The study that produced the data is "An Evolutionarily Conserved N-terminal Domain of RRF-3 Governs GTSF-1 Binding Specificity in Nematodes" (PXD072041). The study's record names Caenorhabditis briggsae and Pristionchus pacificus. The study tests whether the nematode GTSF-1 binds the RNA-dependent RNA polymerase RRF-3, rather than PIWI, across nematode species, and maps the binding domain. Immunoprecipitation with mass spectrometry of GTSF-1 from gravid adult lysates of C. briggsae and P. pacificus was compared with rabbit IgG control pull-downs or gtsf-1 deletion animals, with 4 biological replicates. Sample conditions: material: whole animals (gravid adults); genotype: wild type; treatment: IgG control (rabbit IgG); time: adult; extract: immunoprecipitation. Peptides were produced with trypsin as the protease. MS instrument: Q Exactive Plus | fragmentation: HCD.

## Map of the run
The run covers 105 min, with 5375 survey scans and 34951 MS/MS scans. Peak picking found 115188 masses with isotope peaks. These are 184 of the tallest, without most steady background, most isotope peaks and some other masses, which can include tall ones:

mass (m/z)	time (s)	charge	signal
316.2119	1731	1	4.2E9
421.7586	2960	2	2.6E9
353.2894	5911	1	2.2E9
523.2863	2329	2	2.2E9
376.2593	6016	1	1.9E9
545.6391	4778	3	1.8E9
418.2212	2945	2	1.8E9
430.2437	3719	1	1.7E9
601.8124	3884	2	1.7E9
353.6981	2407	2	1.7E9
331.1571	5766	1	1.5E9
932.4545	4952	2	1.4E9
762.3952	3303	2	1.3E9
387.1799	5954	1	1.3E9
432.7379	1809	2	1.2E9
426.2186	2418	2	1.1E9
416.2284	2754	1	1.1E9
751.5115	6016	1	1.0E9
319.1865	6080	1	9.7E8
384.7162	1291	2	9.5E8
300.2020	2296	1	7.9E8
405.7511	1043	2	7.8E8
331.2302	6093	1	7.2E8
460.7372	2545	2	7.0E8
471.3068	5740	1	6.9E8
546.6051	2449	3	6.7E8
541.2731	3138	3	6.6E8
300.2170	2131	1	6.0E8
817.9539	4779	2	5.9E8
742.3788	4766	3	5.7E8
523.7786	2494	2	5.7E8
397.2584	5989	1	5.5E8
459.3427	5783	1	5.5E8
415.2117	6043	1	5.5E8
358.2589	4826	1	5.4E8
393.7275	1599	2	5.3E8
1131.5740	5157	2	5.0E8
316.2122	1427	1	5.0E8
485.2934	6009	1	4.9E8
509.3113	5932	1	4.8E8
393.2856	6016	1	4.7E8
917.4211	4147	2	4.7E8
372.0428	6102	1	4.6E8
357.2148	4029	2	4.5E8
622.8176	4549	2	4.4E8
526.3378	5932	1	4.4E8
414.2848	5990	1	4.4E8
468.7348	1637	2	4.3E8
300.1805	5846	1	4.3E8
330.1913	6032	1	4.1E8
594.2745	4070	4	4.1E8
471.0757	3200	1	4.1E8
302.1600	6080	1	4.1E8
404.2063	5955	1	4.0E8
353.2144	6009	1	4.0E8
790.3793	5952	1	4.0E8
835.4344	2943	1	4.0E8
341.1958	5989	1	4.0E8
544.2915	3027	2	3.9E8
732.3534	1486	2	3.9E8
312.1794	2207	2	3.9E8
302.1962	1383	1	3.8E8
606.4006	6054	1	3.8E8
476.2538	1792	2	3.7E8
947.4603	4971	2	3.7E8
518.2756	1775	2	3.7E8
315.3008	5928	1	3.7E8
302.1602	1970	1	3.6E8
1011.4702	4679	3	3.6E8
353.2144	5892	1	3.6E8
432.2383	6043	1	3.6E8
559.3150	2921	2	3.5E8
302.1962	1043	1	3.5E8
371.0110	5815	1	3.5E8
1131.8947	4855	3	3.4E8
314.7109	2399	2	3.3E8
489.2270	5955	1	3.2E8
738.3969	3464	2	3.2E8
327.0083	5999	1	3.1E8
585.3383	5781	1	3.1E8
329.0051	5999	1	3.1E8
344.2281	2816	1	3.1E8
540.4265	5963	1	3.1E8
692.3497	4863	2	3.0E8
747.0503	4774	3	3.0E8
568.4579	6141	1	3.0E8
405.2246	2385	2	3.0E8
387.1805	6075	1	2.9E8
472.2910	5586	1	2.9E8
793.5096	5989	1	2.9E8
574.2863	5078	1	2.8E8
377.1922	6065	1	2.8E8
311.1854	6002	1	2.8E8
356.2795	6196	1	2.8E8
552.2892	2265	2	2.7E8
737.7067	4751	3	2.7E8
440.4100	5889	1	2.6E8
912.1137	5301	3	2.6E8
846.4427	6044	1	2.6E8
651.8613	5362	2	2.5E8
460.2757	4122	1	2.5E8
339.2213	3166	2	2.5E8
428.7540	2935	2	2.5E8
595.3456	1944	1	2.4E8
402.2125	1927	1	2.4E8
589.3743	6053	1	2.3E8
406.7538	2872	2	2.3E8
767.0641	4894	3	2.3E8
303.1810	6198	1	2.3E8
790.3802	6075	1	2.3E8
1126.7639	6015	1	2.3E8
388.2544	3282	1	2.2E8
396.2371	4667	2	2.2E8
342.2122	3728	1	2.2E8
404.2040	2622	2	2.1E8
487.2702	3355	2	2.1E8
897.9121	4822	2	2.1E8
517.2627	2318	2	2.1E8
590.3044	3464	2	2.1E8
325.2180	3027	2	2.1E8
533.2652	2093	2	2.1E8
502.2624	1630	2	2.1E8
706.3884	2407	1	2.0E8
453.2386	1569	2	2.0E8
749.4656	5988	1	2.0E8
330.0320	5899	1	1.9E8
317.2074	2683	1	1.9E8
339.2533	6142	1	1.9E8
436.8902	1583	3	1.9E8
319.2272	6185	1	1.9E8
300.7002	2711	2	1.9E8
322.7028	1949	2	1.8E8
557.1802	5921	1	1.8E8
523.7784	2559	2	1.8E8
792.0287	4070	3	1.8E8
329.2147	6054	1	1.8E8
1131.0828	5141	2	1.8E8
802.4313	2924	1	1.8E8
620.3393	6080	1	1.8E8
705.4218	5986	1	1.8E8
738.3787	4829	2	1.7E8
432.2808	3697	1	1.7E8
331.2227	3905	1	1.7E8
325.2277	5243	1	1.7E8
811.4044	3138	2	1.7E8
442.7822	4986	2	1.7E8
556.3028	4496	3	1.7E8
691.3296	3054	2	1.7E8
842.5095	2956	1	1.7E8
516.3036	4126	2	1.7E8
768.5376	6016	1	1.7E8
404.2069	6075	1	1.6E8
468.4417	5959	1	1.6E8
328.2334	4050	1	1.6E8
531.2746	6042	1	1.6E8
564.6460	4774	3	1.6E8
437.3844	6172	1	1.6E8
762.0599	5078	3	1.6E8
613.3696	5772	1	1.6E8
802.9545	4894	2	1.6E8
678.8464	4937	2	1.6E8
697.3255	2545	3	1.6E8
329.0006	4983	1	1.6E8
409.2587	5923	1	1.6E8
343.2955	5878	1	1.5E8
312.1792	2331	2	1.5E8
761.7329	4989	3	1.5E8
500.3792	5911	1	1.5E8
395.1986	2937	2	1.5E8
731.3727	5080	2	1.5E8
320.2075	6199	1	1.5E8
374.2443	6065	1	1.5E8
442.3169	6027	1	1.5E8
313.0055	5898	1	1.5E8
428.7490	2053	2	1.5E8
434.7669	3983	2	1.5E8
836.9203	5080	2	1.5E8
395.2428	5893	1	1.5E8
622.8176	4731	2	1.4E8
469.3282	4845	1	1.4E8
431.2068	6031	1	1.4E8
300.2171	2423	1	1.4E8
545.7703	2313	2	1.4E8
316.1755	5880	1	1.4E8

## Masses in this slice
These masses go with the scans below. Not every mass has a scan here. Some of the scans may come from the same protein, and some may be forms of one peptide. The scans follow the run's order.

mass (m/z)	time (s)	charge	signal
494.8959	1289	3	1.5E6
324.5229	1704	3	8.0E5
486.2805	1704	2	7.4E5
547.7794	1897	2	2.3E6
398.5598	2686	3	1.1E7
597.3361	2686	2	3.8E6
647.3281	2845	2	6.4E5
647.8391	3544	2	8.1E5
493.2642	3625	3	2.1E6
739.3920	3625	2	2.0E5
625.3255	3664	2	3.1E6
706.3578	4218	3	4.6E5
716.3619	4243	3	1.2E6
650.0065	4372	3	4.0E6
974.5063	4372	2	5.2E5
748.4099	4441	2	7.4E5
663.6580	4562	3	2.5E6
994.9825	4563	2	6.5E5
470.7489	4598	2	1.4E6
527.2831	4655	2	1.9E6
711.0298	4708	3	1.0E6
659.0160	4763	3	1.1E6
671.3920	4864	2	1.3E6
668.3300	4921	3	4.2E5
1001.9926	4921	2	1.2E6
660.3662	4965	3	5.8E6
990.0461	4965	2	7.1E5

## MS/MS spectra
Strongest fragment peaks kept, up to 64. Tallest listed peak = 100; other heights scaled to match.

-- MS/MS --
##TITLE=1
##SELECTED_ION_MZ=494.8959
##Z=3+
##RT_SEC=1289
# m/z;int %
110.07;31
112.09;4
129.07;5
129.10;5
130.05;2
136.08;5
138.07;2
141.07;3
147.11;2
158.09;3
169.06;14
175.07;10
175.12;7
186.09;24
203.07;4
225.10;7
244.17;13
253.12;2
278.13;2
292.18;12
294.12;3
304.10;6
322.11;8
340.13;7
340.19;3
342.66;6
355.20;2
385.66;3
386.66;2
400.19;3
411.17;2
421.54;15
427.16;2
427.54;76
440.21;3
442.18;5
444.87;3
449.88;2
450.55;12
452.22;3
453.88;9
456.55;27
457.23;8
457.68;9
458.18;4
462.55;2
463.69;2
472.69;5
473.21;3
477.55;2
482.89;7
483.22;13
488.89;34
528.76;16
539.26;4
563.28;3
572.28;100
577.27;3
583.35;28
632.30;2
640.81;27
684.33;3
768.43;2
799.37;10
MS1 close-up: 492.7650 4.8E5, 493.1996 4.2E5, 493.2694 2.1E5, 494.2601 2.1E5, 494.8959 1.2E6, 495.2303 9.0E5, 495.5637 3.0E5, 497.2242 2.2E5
First choice: DSHSTRPYSYNR
Confidence: firm
Peak assignments:
- 175.12: y1 +R
- 452.22: y3 +YN
- 539.26: y4 +S
- 799.37: y6 +PY
- 400.19: y6++
- 528.76: y8++ +TR
- 572.28: y9++ +S
- 640.81: y10++ +H
- 427.54: y10+++
- 684.33: y11++ +S
- 456.55: y11+++
- 203.07: b2 +DS
- 340.13: b3 +H
- 427.16: b4 +S
- 342.66: b6++ +TR
- 158.09: y1-NH3
- 563.28: y9-H2O++
- 632.30: y10-NH3++
- 322.11: b3-H2O
- 175.07: a2
- 488.89: parent-H2O+++
- 225.10: int. SH
- 110.07: imm(H)
- 112.09: imm(R-NH3)
- 136.08: imm(Y)

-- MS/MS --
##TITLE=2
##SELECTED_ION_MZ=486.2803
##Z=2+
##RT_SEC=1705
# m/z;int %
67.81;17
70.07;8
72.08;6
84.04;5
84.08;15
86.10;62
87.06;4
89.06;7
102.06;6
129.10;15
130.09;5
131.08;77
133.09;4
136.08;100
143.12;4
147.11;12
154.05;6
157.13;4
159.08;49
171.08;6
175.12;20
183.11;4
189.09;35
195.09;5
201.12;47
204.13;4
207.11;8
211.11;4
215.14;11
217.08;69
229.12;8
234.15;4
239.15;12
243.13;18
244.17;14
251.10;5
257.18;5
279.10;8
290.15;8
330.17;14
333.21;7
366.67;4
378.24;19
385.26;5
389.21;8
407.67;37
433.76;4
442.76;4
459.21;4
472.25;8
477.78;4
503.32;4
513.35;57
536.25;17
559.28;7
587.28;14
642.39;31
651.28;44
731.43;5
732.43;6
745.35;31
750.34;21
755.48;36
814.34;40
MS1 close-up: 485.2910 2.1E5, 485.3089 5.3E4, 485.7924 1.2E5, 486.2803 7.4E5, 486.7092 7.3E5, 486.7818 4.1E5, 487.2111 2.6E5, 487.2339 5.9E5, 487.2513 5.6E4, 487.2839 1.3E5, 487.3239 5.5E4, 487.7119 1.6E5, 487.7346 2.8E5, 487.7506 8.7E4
First choice: SEIEPLRK
Confidence: firm
Peak assignments:
- 147.11: y1 +K
- 513.35: y4 +PLR
- 257.18: y4++
- 642.39: y5 +E
- 755.48: y6 +I
- 378.24: y6++
- 442.76: y7++ +E
- 217.08: b2 +SE
- 330.17: b3 +I
- 459.21: b4 +E
- 129.10: y1-H2O
- 130.09: y1-NH3
- 433.76: y7-H2O++
- 189.09: a2
- 70.07: imm(P)
- 84.04: imm(E-H2O)
- 84.08: imm(K-NH3)
- 86.10: imm(L/I)
- 102.06: imm(E)
Probably co-isolated: SAYDM(+15.99)VDR, charge 2, m/z 486.71; its peaks: b2 159.08, y1 175.12, y2 290.15, y3 389.21, y4 536.25, y5 651.28, y6 814.34

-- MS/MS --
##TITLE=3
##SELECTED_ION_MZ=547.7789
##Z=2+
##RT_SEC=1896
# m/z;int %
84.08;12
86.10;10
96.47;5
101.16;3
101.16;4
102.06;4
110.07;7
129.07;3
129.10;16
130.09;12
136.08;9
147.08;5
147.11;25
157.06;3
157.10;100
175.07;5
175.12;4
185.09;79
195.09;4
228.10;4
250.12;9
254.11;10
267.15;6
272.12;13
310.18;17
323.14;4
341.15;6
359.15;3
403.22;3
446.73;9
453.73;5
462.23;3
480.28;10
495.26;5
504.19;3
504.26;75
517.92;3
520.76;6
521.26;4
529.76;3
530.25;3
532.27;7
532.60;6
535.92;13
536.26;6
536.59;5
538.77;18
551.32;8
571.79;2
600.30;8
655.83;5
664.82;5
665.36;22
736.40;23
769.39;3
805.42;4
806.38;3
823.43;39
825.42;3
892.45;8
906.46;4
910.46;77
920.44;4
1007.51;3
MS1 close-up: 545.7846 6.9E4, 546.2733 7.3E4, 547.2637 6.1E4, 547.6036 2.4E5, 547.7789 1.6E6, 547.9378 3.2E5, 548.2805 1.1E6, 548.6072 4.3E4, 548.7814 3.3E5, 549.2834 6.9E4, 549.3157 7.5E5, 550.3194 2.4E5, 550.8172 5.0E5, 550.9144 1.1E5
First choice: SPSSANAGLYK
Confidence: firm
Peak assignments:
- 147.11: y1 +K
- 310.18: y2 +Y
- 480.28: y4 +GL
- 551.32: y5 +A
- 665.36: y6 +N
- 736.40: y7 +A
- 823.43: y8 +S
- 910.46: y9 +S
- 1007.51: y10 +P
- 504.26: y10++
- 185.09: b2 +SP
- 272.12: b3 +S
- 359.15: b4 +S
- 129.10: y1-H2O
- 130.09: y1-NH3
- 805.42: y8-H2O
- 403.22: y8-H2O++
- 892.45: y9-H2O
- 446.73: y9-H2O++
- 495.26: y10-H2O++
- 254.11: b3-H2O
- 341.15: b4-H2O
- 157.10: a2
- 538.77: parent-H2O++
- 129.07: int. AG
- 147.08: int. SS-CO
- 157.06: int. SS-H2O
- 175.07: int. SS
- 84.08: imm(K-NH3)
- 86.10: imm(L/I)
- 136.08: imm(Y)

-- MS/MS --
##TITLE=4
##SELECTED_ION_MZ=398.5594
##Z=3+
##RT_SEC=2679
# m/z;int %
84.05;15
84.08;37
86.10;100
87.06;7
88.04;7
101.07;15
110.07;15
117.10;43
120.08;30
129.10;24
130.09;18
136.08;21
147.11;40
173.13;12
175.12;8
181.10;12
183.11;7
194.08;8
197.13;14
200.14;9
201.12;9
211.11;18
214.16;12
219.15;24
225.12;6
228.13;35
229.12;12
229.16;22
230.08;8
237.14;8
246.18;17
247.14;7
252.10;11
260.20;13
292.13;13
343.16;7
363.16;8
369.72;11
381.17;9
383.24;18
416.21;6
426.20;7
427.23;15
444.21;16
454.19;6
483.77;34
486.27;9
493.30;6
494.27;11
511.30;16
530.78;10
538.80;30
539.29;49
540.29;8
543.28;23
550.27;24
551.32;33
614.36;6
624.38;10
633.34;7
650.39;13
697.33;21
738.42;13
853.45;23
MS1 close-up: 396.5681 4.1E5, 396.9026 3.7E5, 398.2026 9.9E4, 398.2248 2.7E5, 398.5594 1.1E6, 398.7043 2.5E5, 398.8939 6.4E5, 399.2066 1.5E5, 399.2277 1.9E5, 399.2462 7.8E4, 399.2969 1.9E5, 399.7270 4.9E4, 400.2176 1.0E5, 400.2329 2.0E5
First choice: VQLDNLQHVK
Confidence: firm
Peak assignments:
- 147.11: y1 +K
- 246.18: y2 +V
- 383.24: y3 +H
- 511.30: y4 +Q
- 624.38: y5 +L
- 738.42: y6 +N
- 369.72: y6++
- 853.45: y7 +D
- 427.23: y7++
- 483.77: y8++ +L
- 228.13: b2 +VQ
- 129.10: y1-H2O
- 130.09: y1-NH3
- 229.16: y2-NH3
- 494.27: y4-NH3
- 538.80: y9-H2O++
- 539.29: y9-NH3++
- 211.11: b2-NH3
- 200.14: a2
- 201.12: int. LD-CO
- 229.12: int. LD
- 230.08: int. DN
- 237.14: int. HV
- 343.16: int. LDN
- 84.05: imm(Q-NH3)
- 84.08: imm(K-NH3)
- 86.10: imm(L/I)
- 87.06: imm(N)
- 88.04: imm(D)
- 101.07: imm(Q)
- 110.07: imm(H)

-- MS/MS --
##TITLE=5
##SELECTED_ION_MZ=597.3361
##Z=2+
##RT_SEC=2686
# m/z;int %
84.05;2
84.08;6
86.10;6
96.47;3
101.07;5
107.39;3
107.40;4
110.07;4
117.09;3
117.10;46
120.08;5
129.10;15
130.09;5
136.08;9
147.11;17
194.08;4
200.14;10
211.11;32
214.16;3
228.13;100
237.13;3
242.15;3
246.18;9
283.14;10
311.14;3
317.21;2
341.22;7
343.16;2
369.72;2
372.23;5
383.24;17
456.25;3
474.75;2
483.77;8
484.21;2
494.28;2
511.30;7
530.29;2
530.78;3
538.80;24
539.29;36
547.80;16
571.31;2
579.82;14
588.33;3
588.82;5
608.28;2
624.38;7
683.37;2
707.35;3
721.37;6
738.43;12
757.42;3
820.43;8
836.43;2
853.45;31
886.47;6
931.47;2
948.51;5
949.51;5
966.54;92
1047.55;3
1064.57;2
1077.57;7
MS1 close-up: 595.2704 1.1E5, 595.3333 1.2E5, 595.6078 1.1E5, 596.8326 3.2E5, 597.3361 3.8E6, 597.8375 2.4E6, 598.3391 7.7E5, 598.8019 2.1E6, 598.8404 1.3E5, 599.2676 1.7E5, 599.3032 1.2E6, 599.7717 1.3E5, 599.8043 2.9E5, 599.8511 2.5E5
The same neutral mass as scan 4, in a different charge state and at about the same time. The peaks in common include scan 4's y2, y3, y4, y5, y6, y6++, y7 and y8++.
First choice: VQLDNLQHVK
Confidence: firm
Peak assignments:
- 147.11: y1 +K
- 246.18: y2 +V
- 383.24: y3 +H
- 511.30: y4 +Q
- 624.38: y5 +L
- 738.43: y6 +N
- 369.72: y6++
- 853.45: y7 +D
- 966.54: y8 +L
- 483.77: y8++
- 547.80: y9++ +Q
- 228.13: b2 +VQ
- 341.22: b3 +L
- 456.25: b4 +D
- 683.37: b6 +NL
- 474.75: b8++ +QH
- 1047.55: b9 +V
- 129.10: y1-H2O
- 130.09: y1-NH3
- 494.28: y4-NH3
- 836.43: y7-NH3
- 949.51: y8-NH3
- 1077.57: y9-NH3
- 538.80: y9-H2O++
- 539.29: y9-NH3++
- 211.11: b2-NH3
- 931.47: b8-NH3
- 200.14: a2
- 588.33: parent-H2O++
- 588.82: parent-NH3++
- 214.16: int. QL-CO
- 237.13: int. HV
- 242.15: int. QL
- 343.16: int. LDN
- 84.05: imm(Q-NH3)
- 84.08: imm(K-NH3)
- 86.10: imm(L/I)
- 101.07: imm(Q)
- 110.07: imm(H)

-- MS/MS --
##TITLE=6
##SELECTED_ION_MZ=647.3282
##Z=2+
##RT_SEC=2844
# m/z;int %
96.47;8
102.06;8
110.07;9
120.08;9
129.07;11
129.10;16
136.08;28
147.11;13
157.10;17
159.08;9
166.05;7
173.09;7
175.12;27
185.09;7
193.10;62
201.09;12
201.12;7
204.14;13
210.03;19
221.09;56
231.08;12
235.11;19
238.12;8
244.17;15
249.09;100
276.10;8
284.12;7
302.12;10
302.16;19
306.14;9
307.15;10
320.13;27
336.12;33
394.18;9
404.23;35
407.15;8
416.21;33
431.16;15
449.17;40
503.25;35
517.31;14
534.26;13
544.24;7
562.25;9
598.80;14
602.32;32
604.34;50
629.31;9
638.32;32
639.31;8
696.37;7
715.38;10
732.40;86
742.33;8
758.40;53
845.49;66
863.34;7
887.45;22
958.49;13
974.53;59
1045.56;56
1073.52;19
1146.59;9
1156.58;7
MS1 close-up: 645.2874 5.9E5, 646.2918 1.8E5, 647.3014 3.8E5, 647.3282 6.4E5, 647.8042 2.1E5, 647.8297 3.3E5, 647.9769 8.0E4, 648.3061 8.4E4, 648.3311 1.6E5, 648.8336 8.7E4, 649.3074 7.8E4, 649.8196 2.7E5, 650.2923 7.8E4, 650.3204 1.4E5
First choice: M(+15.99)TAEIQSITQR
Confidence: firm
Peak assignments:
- 175.12: y1 +R
- 404.23: y3 +TQ
- 517.31: y4 +I
- 604.34: y5 +S
- 732.40: y6 +Q
- 845.49: y7 +I
- 974.53: y8 +E
- 1045.56: y9 +A
- 249.09: b2 +M(+15.99)T
- 320.13: b3 +A
- 449.17: b4 +E
- 562.25: b5 +I
- 715.38: y6-NH3
- 185.09: b2-CH4SO
- 231.08: b2-H2O
- 302.12: b3-H2O
- 431.16: b4-H2O
- 544.24: b5-H2O
- 221.09: a2
- 534.26: a5
- 638.32: parent-H2O++
- 173.09: int. TA
- 201.09: int. AE
- 201.12: int. SI
- 102.06: imm(E)

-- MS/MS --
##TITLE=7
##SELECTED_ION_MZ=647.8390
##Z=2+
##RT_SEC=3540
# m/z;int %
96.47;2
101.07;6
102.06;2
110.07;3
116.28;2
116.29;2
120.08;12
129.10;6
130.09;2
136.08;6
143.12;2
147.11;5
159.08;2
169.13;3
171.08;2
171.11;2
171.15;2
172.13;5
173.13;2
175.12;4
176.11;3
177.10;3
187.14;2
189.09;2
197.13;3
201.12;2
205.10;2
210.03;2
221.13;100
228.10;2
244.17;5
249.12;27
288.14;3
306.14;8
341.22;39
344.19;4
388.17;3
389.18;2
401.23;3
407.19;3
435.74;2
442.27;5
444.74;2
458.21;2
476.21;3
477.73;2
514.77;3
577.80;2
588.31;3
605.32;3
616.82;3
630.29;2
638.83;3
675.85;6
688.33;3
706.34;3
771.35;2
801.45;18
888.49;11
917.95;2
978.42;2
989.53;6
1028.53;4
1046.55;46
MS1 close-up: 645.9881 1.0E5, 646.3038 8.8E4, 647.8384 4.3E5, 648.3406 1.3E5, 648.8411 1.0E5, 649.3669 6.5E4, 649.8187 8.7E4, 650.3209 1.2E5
First choice: TFGTSPVYTPPK
Confidence: firm
Peak assignments:
- 147.11: y1 +K
- 244.17: y2 +P
- 341.22: y3 +P
- 442.27: y4 +T
- 801.45: y7 +PVY
- 401.23: y7++
- 888.49: y8 +S
- 444.74: y8++
- 989.53: y9 +T
- 1046.55: y10 +G
- 249.12: b2 +TF
- 306.14: b3 +G
- 407.19: b4 +T
- 129.10: y1-H2O
- 130.09: y1-NH3
- 344.19: y6-NH3++
- 435.74: y8-H2O++
- 1028.53: y10-H2O
- 514.77: y10-H2O++
- 288.14: b3-H2O
- 389.18: b4-H2O
- 476.21: b5-H2O
- 221.13: a2
- 638.83: parent-H2O++
- 159.08: int. GT
- 169.13: int. PV-CO
- 171.08: int. TS-H2O
- 177.10: int. FG-CO
- 189.09: int. TS
- 197.13: int. PV
- 205.10: int. FG
- 120.08: imm(F)
- 136.08: imm(Y)

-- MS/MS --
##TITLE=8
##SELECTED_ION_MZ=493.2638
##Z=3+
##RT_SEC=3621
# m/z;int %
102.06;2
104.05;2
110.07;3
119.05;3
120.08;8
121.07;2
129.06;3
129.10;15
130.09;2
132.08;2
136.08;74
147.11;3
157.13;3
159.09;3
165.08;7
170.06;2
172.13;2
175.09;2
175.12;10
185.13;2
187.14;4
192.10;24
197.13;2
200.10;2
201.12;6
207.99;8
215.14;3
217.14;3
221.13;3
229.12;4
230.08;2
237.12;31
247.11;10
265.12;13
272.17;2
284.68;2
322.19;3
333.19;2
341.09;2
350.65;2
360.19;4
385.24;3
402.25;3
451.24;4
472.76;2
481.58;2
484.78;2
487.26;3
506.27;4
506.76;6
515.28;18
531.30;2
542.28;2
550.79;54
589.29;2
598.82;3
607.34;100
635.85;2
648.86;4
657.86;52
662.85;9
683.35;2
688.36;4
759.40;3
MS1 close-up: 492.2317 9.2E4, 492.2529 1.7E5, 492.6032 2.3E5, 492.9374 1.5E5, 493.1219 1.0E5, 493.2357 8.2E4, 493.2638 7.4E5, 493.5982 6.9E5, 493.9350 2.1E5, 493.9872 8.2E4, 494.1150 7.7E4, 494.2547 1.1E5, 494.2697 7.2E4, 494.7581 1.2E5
First choice: YTLAQQLEEARR
Confidence: firm
Peak assignments:
- 175.12: y1 +R
- 402.25: y3 +AR
- 531.30: y4 +E
- 451.24: y7++ +QLE
- 515.28: y8++ +Q
- 550.79: y9++ +A
- 607.34: y10++ +L
- 657.86: y11++ +T
- 265.12: b2 +YT
- 506.27: y8-H2O++
- 506.76: y8-NH3++
- 542.28: y9-NH3++
- 598.82: y10-NH3++
- 648.86: y11-H2O++
- 247.11: b2-H2O
- 360.19: b3-H2O
- 237.12: a2
- 487.26: parent-H2O+++
- 157.13: int. LA-CO
- 185.13: int. LA
- 187.14: int. TL-CO
- 197.13: int. TL-H2O
- 200.10: int. AQ
- 215.14: int. TL
- 102.06: imm(E)
- 136.08: imm(Y)

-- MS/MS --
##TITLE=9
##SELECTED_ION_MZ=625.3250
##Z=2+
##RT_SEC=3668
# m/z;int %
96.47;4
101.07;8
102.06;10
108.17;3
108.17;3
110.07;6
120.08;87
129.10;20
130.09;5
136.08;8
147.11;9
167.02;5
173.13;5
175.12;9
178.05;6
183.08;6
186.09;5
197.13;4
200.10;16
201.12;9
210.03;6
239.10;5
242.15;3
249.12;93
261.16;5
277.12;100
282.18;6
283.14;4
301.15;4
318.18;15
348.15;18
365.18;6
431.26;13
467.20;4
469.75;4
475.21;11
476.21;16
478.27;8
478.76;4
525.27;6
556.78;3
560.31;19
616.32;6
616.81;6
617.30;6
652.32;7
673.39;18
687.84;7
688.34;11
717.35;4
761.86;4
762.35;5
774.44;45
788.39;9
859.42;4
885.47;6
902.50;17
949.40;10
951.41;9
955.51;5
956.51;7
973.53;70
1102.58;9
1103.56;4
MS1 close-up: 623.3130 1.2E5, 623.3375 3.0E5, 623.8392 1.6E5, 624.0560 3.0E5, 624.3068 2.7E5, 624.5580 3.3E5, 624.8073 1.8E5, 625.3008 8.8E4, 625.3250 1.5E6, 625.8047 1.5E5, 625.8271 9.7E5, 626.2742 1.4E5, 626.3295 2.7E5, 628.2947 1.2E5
First choice: FEAQTIELGNK
Confidence: firm
Peak assignments:
- 147.11: y1 +K
- 261.16: y2 +N
- 318.18: y3 +G
- 431.26: y4 +L
- 560.31: y5 +E
- 673.39: y6 +I
- 774.44: y7 +T
- 902.50: y8 +Q
- 973.53: y9 +A
- 1102.58: y10 +E
- 277.12: b2 +FE
- 348.15: b3 +A
- 476.21: b4 +Q
- 129.10: y1-H2O
- 130.09: y1-NH3
- 301.15: y3-NH3
- 885.47: y8-NH3
- 956.51: y9-NH3
- 478.27: y9-H2O++
- 478.76: y9-NH3++
- 249.12: a2
- 616.32: parent-H2O++
- 616.81: parent-NH3++
- 200.10: int. AQ
- 101.07: imm(Q)
- 102.06: imm(E)
- 120.08: imm(F)

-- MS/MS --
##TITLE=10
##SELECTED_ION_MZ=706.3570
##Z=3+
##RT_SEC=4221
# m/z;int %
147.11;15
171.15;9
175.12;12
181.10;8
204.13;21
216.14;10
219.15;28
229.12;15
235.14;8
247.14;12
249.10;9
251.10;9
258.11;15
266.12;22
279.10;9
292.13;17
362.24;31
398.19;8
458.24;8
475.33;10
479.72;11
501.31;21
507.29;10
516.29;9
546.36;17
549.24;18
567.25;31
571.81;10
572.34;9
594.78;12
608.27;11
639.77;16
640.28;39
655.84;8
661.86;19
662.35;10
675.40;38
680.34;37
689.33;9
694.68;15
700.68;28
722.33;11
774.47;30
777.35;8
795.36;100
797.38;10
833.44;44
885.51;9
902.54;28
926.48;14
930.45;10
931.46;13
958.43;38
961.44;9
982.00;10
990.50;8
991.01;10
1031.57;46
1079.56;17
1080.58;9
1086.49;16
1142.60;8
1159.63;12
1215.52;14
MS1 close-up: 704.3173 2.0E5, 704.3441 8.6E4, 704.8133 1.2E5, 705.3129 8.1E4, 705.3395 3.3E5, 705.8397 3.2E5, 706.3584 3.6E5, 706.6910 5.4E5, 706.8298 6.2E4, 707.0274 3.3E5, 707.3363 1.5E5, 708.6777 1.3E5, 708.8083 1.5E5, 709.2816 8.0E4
First choice: HQDSVLDYQEQVEAISKK
Confidence: firm
Peak assignments:
- 147.11: y1 +K
- 362.24: y3 +SK
- 475.33: y4 +I
- 546.36: y5 +A
- 675.40: y6 +E
- 774.47: y7 +V
- 902.54: y8 +Q
- 1031.57: y9 +E
- 516.29: y9++
- 1159.63: y10 +Q
- 661.86: y11++ +Y
- 926.48: y16++
- 990.50: y17++ +Q
- 266.12: b2 +HQ
- 567.25: b5 +DSV
- 680.34: b6 +L
- 795.36: b7 +D
- 398.19: b7++
- 958.43: b8 +Y
- 479.72: b8++
- 1086.49: b9 +Q
- 1215.52: b10 +E
- 608.27: b10++
- 885.51: y8-NH3
- 507.29: y9-H2O++
- 1142.60: y10-NH3
- 571.81: y10-NH3++
- 982.00: y17-NH3++
- 249.10: b2-NH3
- 549.24: b5-H2O
- 777.35: b7-H2O
- 700.68: parent-NH3+++
- 216.14: int. SK
- 229.12: int. LD
- 251.10: int. DY-CO
- 258.11: int. QE
- 279.10: int. DY
- 292.13: int. YQ
- 991.01: y17++ isotope

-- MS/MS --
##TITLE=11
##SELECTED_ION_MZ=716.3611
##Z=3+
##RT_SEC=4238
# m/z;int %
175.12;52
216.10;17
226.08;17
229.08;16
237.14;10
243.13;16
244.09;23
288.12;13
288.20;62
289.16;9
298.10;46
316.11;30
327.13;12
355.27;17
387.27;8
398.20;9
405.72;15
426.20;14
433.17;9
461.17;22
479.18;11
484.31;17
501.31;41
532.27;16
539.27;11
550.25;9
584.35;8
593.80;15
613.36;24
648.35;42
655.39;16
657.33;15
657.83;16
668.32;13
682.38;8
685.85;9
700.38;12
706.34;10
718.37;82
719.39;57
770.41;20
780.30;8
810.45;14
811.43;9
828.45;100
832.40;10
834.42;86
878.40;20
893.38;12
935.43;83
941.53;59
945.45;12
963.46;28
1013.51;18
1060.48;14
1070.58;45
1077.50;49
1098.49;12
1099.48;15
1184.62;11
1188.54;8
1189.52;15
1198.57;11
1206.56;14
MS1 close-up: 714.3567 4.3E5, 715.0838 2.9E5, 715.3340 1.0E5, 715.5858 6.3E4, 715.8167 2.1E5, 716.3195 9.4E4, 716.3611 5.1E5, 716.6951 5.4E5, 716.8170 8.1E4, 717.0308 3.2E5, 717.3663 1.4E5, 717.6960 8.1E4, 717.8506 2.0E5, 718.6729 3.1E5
First choice: KLLEESQLENEDAM(+15.99)NVLR
Confidence: firm
Peak assignments:
- 175.12: y1 +R
- 288.20: y2 +L
- 387.27: y3 +V
- 501.31: y4 +N
- 648.35: y5 +M(+15.99)
- 719.39: y6 +A
- 834.42: y7 +D
- 963.46: y8 +E
- 1077.50: y9 +N
- 355.27: b3 +KLL
- 484.31: b4 +E
- 613.36: b5 +E
- 700.38: b6 +S
- 828.45: b7 +Q
- 941.53: b8 +L
- 1070.58: b9 +E
- 1184.62: b10 +N
- 657.33: b11++ +E
- 584.35: y5-CH4SO
- 655.39: y6-CH4SO
- 770.41: y7-CH4SO
- 945.45: y8-H2O
- 1060.48: y9-NH3
- 1188.54: y10-H2O
- 1189.52: y10-NH3
- 682.38: b6-H2O
- 811.43: b7-NH3
- 405.72: b7-H2O++
- 706.34: b12-NH3++
- 216.10: int. SQ
- 226.08: int. EN-H2O
- 243.13: int. LE
- 244.09: int. EN
- 298.10: int. EDA-H2O
- 316.11: int. EDA
- 657.83: b11++ isotope

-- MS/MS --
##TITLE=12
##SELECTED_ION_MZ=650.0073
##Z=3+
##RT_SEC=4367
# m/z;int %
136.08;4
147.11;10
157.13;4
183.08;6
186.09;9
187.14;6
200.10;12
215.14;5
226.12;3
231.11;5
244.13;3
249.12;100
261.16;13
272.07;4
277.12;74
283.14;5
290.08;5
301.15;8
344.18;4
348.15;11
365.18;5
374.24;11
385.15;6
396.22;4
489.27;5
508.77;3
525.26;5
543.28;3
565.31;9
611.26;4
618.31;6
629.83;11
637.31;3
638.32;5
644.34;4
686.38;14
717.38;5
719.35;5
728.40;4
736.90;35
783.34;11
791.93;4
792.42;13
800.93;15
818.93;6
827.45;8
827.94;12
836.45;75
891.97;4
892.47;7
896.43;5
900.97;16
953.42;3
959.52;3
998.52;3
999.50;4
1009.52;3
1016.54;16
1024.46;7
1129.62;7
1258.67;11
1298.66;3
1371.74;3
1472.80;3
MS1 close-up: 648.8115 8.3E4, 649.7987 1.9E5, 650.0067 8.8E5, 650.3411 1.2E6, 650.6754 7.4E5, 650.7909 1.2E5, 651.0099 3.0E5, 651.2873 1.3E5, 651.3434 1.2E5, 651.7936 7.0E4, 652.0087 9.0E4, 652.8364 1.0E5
Against scan 9, the neutral mass is about 698.36 Da heavier. Shared peaks include that scan's b2, b3, y1 and y2. Shifted by that mass: that scan's y3 to 1016.54 (y9 here), y4 to 1129.62 (y10 here), y5 to 1258.67 (y11 here), y6 to 1371.74 (y12 here), y7 to 1472.80 (y13 here).
First choice: FEAQTIELGNKVEDLNK
Confidence: firm
Peak assignments:
- 147.11: y1 +K
- 261.16: y2 +N
- 374.24: y3 +L
- 489.27: y4 +D
- 618.31: y5 +E
- 717.38: y6 +V
- 959.52: y8 +NK
- 1016.54: y9 +G
- 508.77: y9++
- 1129.62: y10 +L
- 565.31: y10++
- 1258.67: y11 +E
- 629.83: y11++
- 1371.74: y12 +I
- 686.38: y12++
- 1472.80: y13 +T
- 736.90: y13++
- 800.93: y14++ +Q
- 836.45: y15++ +A
- 900.97: y16++ +E
- 277.12: b2 +FE
- 348.15: b3 +A
- 244.13: y2-NH3
- 998.52: y9-H2O
- 728.40: y13-NH3++
- 791.93: y14-H2O++
- 792.42: y14-NH3++
- 827.94: y15-NH3++
- 891.97: y16-H2O++
- 249.12: a2
- 644.34: parent-NH3+++
- 187.14: int. TI-CO
- 200.10: int. AQ
- 215.14: int. TI
- 283.14: int. AQT-H2O
- 301.15: int. AQT
- 344.18: int. TIE
- 892.47: y16-H2O++ isotope

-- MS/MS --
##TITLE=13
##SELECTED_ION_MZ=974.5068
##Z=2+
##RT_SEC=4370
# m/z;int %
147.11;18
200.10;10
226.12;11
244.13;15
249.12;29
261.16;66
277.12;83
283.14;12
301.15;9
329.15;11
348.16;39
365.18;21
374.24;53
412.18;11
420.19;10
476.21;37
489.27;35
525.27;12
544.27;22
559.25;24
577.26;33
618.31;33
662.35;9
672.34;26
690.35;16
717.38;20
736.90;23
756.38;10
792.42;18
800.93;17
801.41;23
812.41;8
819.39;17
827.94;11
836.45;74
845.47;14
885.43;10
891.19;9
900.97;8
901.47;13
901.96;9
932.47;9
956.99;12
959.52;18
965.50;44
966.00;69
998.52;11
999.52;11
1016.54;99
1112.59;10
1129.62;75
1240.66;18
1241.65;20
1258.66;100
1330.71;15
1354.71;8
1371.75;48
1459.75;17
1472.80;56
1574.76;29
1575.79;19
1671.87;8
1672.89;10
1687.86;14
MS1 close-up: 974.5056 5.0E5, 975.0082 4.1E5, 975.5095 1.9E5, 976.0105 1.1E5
The same neutral mass as scan 12, at another charge and at about the same time. Recurring here: that scan's y10, y11, y12, y13, y13++, y14++, y15++ and y16++.
First choice: FEAQTIELGNKVEDLNK
Confidence: firm
Peak assignments:
- 147.11: y1 +K
- 261.16: y2 +N
- 374.24: y3 +L
- 489.27: y4 +D
- 618.31: y5 +E
- 717.38: y6 +V
- 845.47: y7 +K
- 959.52: y8 +N
- 1016.54: y9 +G
- 1129.62: y10 +L
- 1258.66: y11 +E
- 1371.75: y12 +I
- 1472.80: y13 +T
- 736.90: y13++
- 800.93: y14++ +Q
- 836.45: y15++ +A
- 900.97: y16++ +E
- 277.12: b2 +FE
- 348.16: b3 +A
- 476.21: b4 +Q
- 577.26: b5 +T
- 690.35: b6 +I
- 819.39: b7 +E
- 932.47: b8 +L
- 1330.71: b12
- 1459.75: b13 +E
- 1574.76: b14 +D
- 1687.86: b15 +L
- 244.13: y2-NH3
- 998.52: y9-H2O
- 999.52: y9-NH3
- 1112.59: y10-NH3
- 1240.66: y11-H2O
- 1354.71: y12-NH3
- 792.42: y14-NH3++
- 827.94: y15-NH3++
- 559.25: b5-H2O
- 672.34: b6-H2O
- 249.12: a2
- 662.35: a6
- 965.50: parent-H2O++
- 966.00: parent-NH3++
- 200.10: int. AQ
- 283.14: int. AQT-H2O
- 301.15: int. AQT
- 329.15: int. EAQ
- 901.47: y16++ isotope
- 1241.65: y11-H2O isotope

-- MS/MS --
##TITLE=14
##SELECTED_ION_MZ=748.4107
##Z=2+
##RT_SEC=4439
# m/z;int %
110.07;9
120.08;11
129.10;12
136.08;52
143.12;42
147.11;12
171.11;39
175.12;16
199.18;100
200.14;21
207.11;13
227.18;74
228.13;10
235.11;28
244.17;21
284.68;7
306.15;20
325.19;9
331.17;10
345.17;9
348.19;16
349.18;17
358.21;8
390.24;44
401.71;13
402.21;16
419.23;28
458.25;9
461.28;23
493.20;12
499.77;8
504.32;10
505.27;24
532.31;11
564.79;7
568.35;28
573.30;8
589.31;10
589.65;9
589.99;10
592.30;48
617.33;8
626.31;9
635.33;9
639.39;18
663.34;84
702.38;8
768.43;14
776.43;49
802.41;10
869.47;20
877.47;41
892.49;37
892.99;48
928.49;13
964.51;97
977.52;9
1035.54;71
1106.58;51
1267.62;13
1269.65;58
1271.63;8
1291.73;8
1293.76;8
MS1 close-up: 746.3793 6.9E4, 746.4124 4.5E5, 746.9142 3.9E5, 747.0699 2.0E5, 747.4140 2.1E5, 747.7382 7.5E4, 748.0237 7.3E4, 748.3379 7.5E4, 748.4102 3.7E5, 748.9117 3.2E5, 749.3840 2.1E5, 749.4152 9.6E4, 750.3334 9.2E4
First choice: unknown

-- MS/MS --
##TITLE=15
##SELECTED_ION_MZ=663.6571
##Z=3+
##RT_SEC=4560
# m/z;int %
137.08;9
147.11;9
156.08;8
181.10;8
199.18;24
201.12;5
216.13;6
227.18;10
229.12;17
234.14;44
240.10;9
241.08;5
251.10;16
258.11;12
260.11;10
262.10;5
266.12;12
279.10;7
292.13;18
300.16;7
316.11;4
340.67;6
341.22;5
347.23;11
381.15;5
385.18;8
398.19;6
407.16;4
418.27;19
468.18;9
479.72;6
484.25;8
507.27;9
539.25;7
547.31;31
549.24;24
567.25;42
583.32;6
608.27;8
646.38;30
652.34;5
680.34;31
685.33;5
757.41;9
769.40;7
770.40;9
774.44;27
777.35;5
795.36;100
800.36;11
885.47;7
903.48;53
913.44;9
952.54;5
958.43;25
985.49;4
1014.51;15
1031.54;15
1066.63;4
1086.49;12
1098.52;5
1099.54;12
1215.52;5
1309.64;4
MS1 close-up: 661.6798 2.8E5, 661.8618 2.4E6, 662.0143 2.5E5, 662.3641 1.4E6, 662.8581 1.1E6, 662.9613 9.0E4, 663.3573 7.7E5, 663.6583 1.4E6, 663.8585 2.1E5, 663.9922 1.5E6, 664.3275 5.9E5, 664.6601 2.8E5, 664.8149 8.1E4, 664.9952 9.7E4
Compared with scan 10, the neutral mass is about 128.10 Da lighter. Shared peaks include that scan's b7, b7++, b8, b8++, b9, b10, b10++ and y1. Moved by the same mass: scan 10's y3 to 234.14 (y2 here), y4 to 347.23 (y3 here), y5 to 418.27 (y4 here), y6 to 547.31 (y5 here), y7 to 646.38 (y6 here).
First choice: HQDSVLDYQEQVEAISK
Confidence: firm
Peak assignments:
- 147.11: y1 +K
- 234.14: y2 +S
- 347.23: y3 +I
- 418.27: y4 +A
- 547.31: y5 +E
- 646.38: y6 +V
- 774.44: y7 +Q
- 903.48: y8 +E
- 1031.54: y9 +Q
- 266.12: b2 +HQ
- 381.15: b3 +D
- 468.18: b4 +S
- 567.25: b5 +V
- 680.34: b6 +L
- 340.67: b6++
- 795.36: b7 +D
- 398.19: b7++
- 958.43: b8 +Y
- 479.72: b8++
- 1086.49: b9 +Q
- 1215.52: b10 +E
- 608.27: b10++
- 216.13: y2-H2O
- 201.12: y4-NH3++
- 757.41: y7-NH3
- 885.47: y8-H2O
- 1014.51: y9-NH3
- 507.27: y9-H2O++
- 549.24: b5-H2O
- 777.35: b7-H2O
- 652.34: a6
- 229.12: int. LD
- 240.10: int. QE-H2O
- 251.10: int. DY-CO
- 258.11: int. QE
- 279.10: int. DY
- 292.13: int. YQ
- 300.16: int. VEA
- 407.16: int. DYQ

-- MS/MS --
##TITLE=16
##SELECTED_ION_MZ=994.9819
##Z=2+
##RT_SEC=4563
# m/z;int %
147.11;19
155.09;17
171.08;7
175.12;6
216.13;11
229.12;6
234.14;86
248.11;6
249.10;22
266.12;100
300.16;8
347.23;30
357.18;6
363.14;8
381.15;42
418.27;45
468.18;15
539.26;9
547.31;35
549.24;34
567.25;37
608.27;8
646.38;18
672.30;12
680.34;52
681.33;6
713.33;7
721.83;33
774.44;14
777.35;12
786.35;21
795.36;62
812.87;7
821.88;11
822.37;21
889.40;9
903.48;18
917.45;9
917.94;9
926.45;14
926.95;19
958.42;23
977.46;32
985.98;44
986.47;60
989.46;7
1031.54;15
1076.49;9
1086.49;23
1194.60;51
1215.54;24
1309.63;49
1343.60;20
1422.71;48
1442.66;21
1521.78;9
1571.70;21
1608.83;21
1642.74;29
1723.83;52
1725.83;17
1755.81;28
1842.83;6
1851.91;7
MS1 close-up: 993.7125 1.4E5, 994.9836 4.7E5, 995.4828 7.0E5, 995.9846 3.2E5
The same neutral mass as scan 15, at another charge and at about the same time. The peaks in common include scan 15's y2, y3, y4, y5, y6, y7, y8 and y9.
First choice: HQDSVLDYQEQVEAISK
Confidence: firm
Peak assignments:
- 147.11: y1 +K
- 234.14: y2 +S
- 347.23: y3 +I
- 418.27: y4 +A
- 547.31: y5 +E
- 646.38: y6 +V
- 774.44: y7 +Q
- 903.48: y8 +E
- 1031.54: y9 +Q
- 1194.60: y10 +Y
- 1309.63: y11 +D
- 1422.71: y12 +L
- 1521.78: y13 +V
- 1608.83: y14 +S
- 1723.83: y15 +D
- 1851.91: y16 +Q
- 926.45: y16++
- 266.12: b2 +HQ
- 381.15: b3 +D
- 468.18: b4 +S
- 567.25: b5 +V
- 680.34: b6 +L
- 795.36: b7 +D
- 958.42: b8 +Y
- 1086.49: b9 +Q
- 1215.54: b10 +E
- 608.27: b10++
- 1343.60: b11 +Q
- 672.30: b11++
- 1442.66: b12 +V
- 721.83: b12++
- 1571.70: b13 +E
- 786.35: b13++
- 1642.74: b14 +A
- 821.88: b14++
- 1755.81: b15 +I
- 216.13: y2-H2O
- 917.45: y16-H2O++
- 917.94: y16-NH3++
- 248.11: b2-H2O
- 249.10: b2-NH3
- 363.14: b3-H2O
- 549.24: b5-H2O
- 777.35: b7-H2O
- 713.33: b12-NH3++
- 812.87: b14-H2O++
- 539.26: a5
- 985.98: parent-H2O++
- 986.47: parent-NH3++
- 229.12: int. LD
- 300.16: int. VEA
- 357.18: int. EQV
- 926.95: y16++ isotope

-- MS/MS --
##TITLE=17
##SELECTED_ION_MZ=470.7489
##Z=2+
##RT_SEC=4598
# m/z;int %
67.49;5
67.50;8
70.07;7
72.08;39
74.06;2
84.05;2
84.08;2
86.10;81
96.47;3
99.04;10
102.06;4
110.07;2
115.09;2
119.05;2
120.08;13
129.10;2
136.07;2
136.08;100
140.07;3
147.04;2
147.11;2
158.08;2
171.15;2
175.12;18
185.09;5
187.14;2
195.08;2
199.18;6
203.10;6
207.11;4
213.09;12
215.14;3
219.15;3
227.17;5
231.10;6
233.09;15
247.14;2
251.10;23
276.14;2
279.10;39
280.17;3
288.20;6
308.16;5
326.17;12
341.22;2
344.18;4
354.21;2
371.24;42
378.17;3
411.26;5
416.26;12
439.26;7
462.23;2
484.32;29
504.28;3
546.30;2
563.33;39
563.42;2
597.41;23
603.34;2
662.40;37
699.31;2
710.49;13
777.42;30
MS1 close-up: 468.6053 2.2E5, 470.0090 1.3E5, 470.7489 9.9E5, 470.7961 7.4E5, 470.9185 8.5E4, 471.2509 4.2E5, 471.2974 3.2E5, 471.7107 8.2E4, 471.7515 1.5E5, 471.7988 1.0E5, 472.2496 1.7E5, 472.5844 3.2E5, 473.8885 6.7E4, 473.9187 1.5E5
First choice: YDVFQLR
Confidence: firm
Peak assignments:
- 175.12: y1 +R
- 288.20: y2 +L
- 416.26: y3 +Q
- 563.33: y4 +F
- 662.40: y5 +V
- 777.42: y6 +D
- 279.10: b2 +YD
- 378.17: b3 +V
- 546.30: y4-NH3
- 251.10: a2
- 462.23: parent-NH3++
- 219.15: int. VF-CO
- 247.14: int. VF
- 276.14: int. FQ
- 72.08: imm(V)
- 84.05: imm(Q-NH3)
- 86.10: imm(L/I)
- 120.08: imm(F)
- 136.08: imm(Y)

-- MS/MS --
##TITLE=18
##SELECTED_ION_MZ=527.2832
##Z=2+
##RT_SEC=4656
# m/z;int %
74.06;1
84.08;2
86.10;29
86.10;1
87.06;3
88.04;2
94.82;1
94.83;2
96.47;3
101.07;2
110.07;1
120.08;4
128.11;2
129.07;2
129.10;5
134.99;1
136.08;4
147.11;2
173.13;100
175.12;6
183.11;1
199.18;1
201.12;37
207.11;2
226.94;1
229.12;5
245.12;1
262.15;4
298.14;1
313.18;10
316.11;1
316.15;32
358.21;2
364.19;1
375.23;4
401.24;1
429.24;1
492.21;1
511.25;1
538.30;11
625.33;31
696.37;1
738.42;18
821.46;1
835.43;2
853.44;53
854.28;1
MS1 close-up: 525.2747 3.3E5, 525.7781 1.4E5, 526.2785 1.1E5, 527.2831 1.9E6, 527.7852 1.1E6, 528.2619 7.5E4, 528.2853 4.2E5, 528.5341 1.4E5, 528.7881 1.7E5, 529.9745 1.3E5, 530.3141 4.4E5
First choice: SLDLSYLSR
Confidence: firm
Peak assignments:
- 175.12: y1 +R
- 262.15: y2 +S
- 375.23: y3 +L
- 538.30: y4 +Y
- 625.33: y5 +S
- 738.42: y6 +L
- 853.44: y7 +D
- 201.12: b2 +SL
- 316.15: b3 +D
- 429.24: b4 +L
- 245.12: y2-NH3
- 358.21: y3-NH3
- 835.43: y7-H2O
- 183.11: b2-H2O
- 298.14: b3-H2O
- 173.13: a2
- 401.24: a4
- 229.12: int. LD
- 364.19: int. LSY
- 86.10: imm(L/I)
- 88.04: imm(D)
- 136.08: imm(Y)

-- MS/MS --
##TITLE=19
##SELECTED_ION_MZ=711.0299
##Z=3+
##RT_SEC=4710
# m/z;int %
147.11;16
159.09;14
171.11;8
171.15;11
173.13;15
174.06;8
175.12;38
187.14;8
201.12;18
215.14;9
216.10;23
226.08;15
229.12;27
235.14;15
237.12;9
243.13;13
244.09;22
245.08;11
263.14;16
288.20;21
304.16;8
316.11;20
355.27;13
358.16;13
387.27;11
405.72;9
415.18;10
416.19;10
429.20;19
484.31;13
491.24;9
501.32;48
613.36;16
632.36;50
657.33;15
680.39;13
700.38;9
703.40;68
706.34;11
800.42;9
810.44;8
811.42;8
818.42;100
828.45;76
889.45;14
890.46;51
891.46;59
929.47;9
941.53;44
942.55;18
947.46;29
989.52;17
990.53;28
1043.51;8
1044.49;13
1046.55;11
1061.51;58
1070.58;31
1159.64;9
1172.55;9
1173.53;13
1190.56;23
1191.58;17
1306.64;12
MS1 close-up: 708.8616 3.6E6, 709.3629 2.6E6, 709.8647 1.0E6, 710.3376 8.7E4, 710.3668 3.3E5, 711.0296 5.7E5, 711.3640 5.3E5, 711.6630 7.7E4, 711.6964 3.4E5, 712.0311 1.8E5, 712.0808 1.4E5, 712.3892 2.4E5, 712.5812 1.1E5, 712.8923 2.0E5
Compared with scan 11, this peptide measures about 15.99 Da lighter. The peaks in common include that scan's b7, b8, b9, b11++, y1, y2, y3 and y4. Moved by the same mass: scan 11's y5 to 632.36, y6 to 703.40, y7 to 818.42, y8 to 947.46, y9 to 1061.51.
First choice: KLLEESQLENEDAMNVLR
Confidence: firm
Peak assignments:
- 175.12: y1 +R
- 288.20: y2 +L
- 387.27: y3 +V
- 501.32: y4 +N
- 632.36: y5 +M
- 703.40: y6 +A
- 818.42: y7 +D
- 947.46: y8 +E
- 1061.51: y9 +N
- 1190.56: y10 +E
- 355.27: b3 +KLL
- 484.31: b4 +E
- 613.36: b5 +E
- 828.45: b7 +SQ
- 941.53: b8 +L
- 1070.58: b9 +E
- 657.33: b11++ +NE
- 800.42: y7-H2O
- 1044.49: y9-NH3
- 1172.55: y10-H2O
- 1173.53: y10-NH3
- 810.44: b7-H2O
- 811.42: b7-NH3
- 405.72: b7-H2O++
- 706.34: b12-NH3++
- 215.14: int. LE-CO
- 216.10: int. SQ
- 226.08: int. EN-H2O
- 243.13: int. LE
- 244.09: int. EN
- 245.08: int. ED
- 316.11: int. EDA

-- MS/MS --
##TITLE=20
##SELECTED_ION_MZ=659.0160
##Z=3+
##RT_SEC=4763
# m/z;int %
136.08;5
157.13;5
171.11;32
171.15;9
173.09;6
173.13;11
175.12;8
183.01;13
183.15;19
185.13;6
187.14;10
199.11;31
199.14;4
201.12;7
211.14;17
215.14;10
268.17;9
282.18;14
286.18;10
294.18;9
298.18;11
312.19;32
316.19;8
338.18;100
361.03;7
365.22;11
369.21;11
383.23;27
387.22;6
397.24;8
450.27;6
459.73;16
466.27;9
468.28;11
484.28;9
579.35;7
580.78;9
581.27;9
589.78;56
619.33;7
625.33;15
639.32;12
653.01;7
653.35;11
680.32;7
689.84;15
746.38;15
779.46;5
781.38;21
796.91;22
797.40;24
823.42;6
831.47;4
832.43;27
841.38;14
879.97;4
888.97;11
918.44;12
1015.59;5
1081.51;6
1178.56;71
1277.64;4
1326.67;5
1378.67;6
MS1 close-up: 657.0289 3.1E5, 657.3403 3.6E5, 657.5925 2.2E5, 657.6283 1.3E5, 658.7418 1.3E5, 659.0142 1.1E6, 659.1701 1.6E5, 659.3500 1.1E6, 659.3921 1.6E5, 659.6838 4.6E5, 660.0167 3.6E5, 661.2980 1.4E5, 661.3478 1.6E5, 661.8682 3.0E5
First choice: TPLATITVPYHTNLDYR
Confidence: firm
Peak assignments:
- 175.12: y1 +R
- 338.18: y2 +Y
- 781.38: y6
- 918.44: y7 +H
- 459.73: y7++
- 1081.51: y8 +Y
- 1178.56: y9 +P
- 589.78: y9++
- 1277.64: y10 +V
- 639.32: y10++
- 1378.67: y11 +T
- 689.84: y11++
- 746.38: y12++ +I
- 796.91: y13++ +T
- 832.43: y14++ +A
- 888.97: y15++ +L
- 625.33: y16+++ +P
- 199.11: b2 +TP
- 312.19: b3 +L
- 383.23: b4 +A
- 484.28: b5 +T
- 580.78: y9-H2O++
- 581.27: y9-NH3++
- 823.42: y14-H2O++
- 879.97: y15-H2O++
- 294.18: b3-H2O
- 365.22: b4-H2O
- 466.27: b5-H2O
- 579.35: b6-H2O
- 779.46: b8-H2O
- 171.11: a2
- 653.01: parent-H2O+++
- 157.13: int. LA-CO
- 173.09: int. AT
- 173.13: int. TV-CO
- 183.15: int. PL-CO
- 185.13: int. LA
- 187.14: int. TI-CO
- 201.12: int. TV
- 211.14: int. PL
- 215.14: int. TI
- 268.17: int. LAT-H2O
- 282.18: int. PLA
- 286.18: int. LAT
- 298.18: int. TVP
- 316.19: int. TIT
- 387.22: int. ATIT
- 136.08: imm(Y)
- 653.35: parent-H2O+++ isotope
- 797.40: y13++ isotope

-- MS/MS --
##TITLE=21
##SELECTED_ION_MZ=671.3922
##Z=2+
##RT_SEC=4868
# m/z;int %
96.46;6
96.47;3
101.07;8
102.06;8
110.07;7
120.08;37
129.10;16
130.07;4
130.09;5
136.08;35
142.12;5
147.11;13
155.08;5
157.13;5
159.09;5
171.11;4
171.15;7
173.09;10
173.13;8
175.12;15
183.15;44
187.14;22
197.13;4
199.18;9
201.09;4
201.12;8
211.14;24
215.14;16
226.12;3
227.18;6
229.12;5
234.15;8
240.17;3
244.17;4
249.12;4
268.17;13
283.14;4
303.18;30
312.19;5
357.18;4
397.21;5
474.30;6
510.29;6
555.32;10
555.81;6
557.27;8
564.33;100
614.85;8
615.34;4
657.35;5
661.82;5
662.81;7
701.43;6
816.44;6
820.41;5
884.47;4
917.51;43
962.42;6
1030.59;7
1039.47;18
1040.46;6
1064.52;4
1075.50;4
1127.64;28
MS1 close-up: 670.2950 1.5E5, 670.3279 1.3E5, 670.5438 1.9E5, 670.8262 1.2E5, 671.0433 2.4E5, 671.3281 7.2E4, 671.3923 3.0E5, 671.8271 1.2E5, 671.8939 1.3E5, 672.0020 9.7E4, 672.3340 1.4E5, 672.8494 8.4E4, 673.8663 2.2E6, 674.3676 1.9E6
First choice: ITPITDNLSVLR
Confidence: firm
Peak assignments:
- 175.12: y1 +R
- 474.30: y4 +SVL
- 701.43: y6 +NL
- 917.51: y8 +TD
- 1030.59: y9 +I
- 1127.64: y10 +P
- 564.33: y10++
- 614.85: y11++ +T
- 215.14: b2 +IT
- 312.19: b3 +P
- 555.32: y10-H2O++
- 555.81: y10-NH3++
- 197.13: b2-H2O
- 187.14: a2

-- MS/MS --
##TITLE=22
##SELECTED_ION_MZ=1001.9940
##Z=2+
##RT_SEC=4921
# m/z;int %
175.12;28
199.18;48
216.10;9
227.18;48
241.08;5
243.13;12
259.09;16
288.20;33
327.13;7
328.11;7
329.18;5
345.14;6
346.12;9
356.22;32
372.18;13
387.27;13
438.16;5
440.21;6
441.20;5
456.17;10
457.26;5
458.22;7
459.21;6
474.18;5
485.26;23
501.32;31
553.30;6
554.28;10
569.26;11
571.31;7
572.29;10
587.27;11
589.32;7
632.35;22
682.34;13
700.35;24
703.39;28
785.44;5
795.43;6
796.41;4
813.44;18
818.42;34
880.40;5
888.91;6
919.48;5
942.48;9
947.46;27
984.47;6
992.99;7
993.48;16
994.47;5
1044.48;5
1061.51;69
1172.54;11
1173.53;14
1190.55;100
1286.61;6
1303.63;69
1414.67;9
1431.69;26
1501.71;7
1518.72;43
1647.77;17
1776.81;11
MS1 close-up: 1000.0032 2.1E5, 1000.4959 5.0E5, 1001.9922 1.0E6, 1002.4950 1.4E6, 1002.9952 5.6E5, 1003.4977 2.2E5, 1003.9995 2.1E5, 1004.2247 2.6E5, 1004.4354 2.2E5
Against scan 19, the neutral mass is about 128.09 Da lighter. Recurring here: that scan's y3, y4, y5, y6, y7, y8, y9 and y10. Moved by the same mass: scan 19's b3 to 227.18 (b2 here), b4 to 356.22 (b3 here), b5 to 485.26 (b4 here), b7 to 700.35 (b6 here), b8 to 813.44 (b7 here).
First choice: LLEESQLENEDAMNVLR
Confidence: firm
Peak assignments:
- 175.12: y1 +R
- 288.20: y2 +L
- 387.27: y3 +V
- 501.32: y4 +N
- 632.35: y5 +M
- 703.39: y6 +A
- 818.42: y7 +D
- 947.46: y8 +E
- 1061.51: y9 +N
- 1190.55: y10 +E
- 1303.63: y11 +L
- 1431.69: y12 +Q
- 1518.72: y13 +S
- 1647.77: y14 +E
- 1776.81: y15 +E
- 888.91: y15++
- 227.18: b2 +LL
- 356.22: b3 +E
- 485.26: b4 +E
- 572.29: b5 +S
- 700.35: b6 +Q
- 813.44: b7 +L
- 942.48: b8 +E
- 1044.48: y9-NH3
- 1172.54: y10-H2O
- 1173.53: y10-NH3
- 587.27: y10-NH3++
- 1286.61: y11-NH3
- 1414.67: y12-NH3
- 880.40: y15-NH3++
- 554.28: b5-H2O
- 682.34: b6-H2O
- 795.43: b7-H2O
- 796.41: b7-NH3
- 199.18: a2
- 457.26: a4
- 785.44: a7
- 992.99: parent-H2O++
- 993.48: parent-NH3++
- 216.10: int. SQ
- 241.08: int. EE-H2O
- 243.13: int. LE
- 259.09: int. EE
- 327.13: int. ESQ-H2O
- 328.11: int. EES-H2O
- 329.18: int. SQL
- 345.14: int. ESQ
- 346.12: int. EES
- 372.18: int. LEE
- 458.22: int. ESQL
- 459.21: int. LEES
- 474.18: int. EESQ

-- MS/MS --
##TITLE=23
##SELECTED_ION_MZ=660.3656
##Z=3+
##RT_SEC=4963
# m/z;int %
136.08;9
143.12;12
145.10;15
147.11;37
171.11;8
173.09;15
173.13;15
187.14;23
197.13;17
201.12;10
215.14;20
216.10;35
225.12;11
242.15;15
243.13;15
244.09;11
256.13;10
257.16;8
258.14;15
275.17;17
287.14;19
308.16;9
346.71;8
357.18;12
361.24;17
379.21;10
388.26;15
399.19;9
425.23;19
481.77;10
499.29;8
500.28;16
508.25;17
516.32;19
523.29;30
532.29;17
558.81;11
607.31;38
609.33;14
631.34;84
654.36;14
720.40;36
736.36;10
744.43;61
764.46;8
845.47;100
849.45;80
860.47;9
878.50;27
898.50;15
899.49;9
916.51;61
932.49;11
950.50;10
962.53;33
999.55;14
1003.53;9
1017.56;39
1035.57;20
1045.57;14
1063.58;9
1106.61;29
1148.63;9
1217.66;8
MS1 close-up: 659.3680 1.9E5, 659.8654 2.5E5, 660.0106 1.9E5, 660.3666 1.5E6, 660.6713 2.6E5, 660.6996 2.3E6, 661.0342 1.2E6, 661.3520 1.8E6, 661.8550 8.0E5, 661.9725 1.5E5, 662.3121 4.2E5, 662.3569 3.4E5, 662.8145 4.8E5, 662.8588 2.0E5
First choice: LQHEVIELTATIDQLQK
Confidence: firm
Peak assignments:
- 147.11: y1 +K
- 275.17: y2 +Q
- 388.26: y3 +L
- 516.32: y4 +Q
- 631.34: y5 +D
- 744.43: y6 +I
- 845.47: y7 +T
- 916.51: y8 +A
- 1017.56: y9 +T
- 242.15: b2 +LQ
- 379.21: b3 +H
- 508.25: b4 +E
- 607.31: b5 +V
- 720.40: b6 +I
- 849.45: b7 +E
- 425.23: b7++
- 962.53: b8 +L
- 481.77: b8++
- 1063.58: b9 +T
- 532.29: b9++
- 257.16: y2-H2O
- 258.14: y2-NH3
- 499.29: y4-NH3
- 898.50: y8-H2O
- 999.55: y9-H2O
- 500.28: y9-H2O++
- 860.47: y15-H2O++
- 225.12: b2-NH3
- 1045.57: b9-H2O
- 523.29: b9-H2O++
- 558.81: b10-H2O++
- 1217.66: b11-H2O
- 609.33: b11-H2O++
- 654.36: parent-H2O+++
- 145.10: int. TA-CO
- 173.09: int. TA
- 187.14: int. LT-CO
- 197.13: int. LT-H2O
- 215.14: int. LT
- 216.10: int. DQ-CO
- 243.13: int. IE
- 244.09: int. DQ
- 357.18: int. IDQ

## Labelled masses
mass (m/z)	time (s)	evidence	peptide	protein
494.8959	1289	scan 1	DSHSTRPYSYNR	Uncharacterized protein (A0A8R1YIG1)
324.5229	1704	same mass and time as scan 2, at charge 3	SEIEPLRK	Uncharacterized protein (A0A8R1YIG1)
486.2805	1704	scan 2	SEIEPLRK	Uncharacterized protein (A0A8R1YIG1)
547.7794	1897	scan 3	SPSSANAGLYK	Paramyosin (A0A2A6BN72)
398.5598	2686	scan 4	VQLDNLQHVK	Paramyosin (A0A2A6BN72)
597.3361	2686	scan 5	VQLDNLQHVK	Paramyosin (A0A2A6BN72)
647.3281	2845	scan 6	M(+15.99)TAEIQSITQR	Uncharacterized protein (A0A8R1YIG1)
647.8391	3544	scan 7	TFGTSPVYTPPK	Uncharacterized protein (A0A8R1YIG1)
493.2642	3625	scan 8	YTLAQQLEEARR	Paramyosin (A0A2A6BN72)
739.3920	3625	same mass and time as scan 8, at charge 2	YTLAQQLEEARR	Paramyosin (A0A2A6BN72)
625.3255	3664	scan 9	FEAQTIELGNK	Paramyosin (A0A2A6BN72)
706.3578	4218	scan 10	HQDSVLDYQEQVEAISKK	Paramyosin (A0A2A6BN72)
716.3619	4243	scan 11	KLLEESQLENEDAM(+15.99)NVLR	Paramyosin (A0A2A6BN72)
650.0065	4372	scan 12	FEAQTIELGNKVEDLNK	Paramyosin (A0A2A6BN72)
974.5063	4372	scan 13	FEAQTIELGNKVEDLNK	Paramyosin (A0A2A6BN72)
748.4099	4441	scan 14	no label	-
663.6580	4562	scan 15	HQDSVLDYQEQVEAISK	Paramyosin (A0A2A6BN72)
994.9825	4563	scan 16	HQDSVLDYQEQVEAISK	Paramyosin (A0A2A6BN72)
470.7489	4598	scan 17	YDVFQLR	Uncharacterized protein (A0A8R1YIG1)
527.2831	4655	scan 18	SLDLSYLSR	Uncharacterized protein (A0A8R1YIG1)
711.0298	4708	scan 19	KLLEESQLENEDAMNVLR	Paramyosin (A0A2A6BN72)
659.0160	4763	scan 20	TPLATITVPYHTNLDYR	Uncharacterized protein (A0A8R1YIG1)
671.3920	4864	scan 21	ITPITDNLSVLR	Proteasome subunit beta (A0A454XJC8)
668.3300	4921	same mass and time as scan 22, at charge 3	LLEESQLENEDAMNVLR	Paramyosin (A0A2A6BN72)
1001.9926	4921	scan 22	LLEESQLENEDAMNVLR	Paramyosin (A0A2A6BN72)
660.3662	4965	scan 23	LQHEVIELTATIDQLQK	Paramyosin (A0A2A6BN72)
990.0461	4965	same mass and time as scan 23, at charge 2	LQHEVIELTATIDQLQK	Paramyosin (A0A2A6BN72)

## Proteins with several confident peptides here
- Scans 1, 2, 6, 7, 17, 18 and 20: 7 peptides of Uncharacterized protein (WBGene00109545, A0A8R1YIG1, Pristionchus pacificus). These scans cover residues 82-90, 144-175 and 188-222 of its 294 residues.
- Scans 3, 4, 5, 8, 9, 10, 11, 12, 13, 15, 16, 19, 22 and 23: 10 peptides of Paramyosin (WBGene00113196, A0A2A6BN72, Pristionchus pacificus). These scans cover residues 6-16, 106-123, 126-143, 154-170, 182-198 and 226-247 of its 875 residues.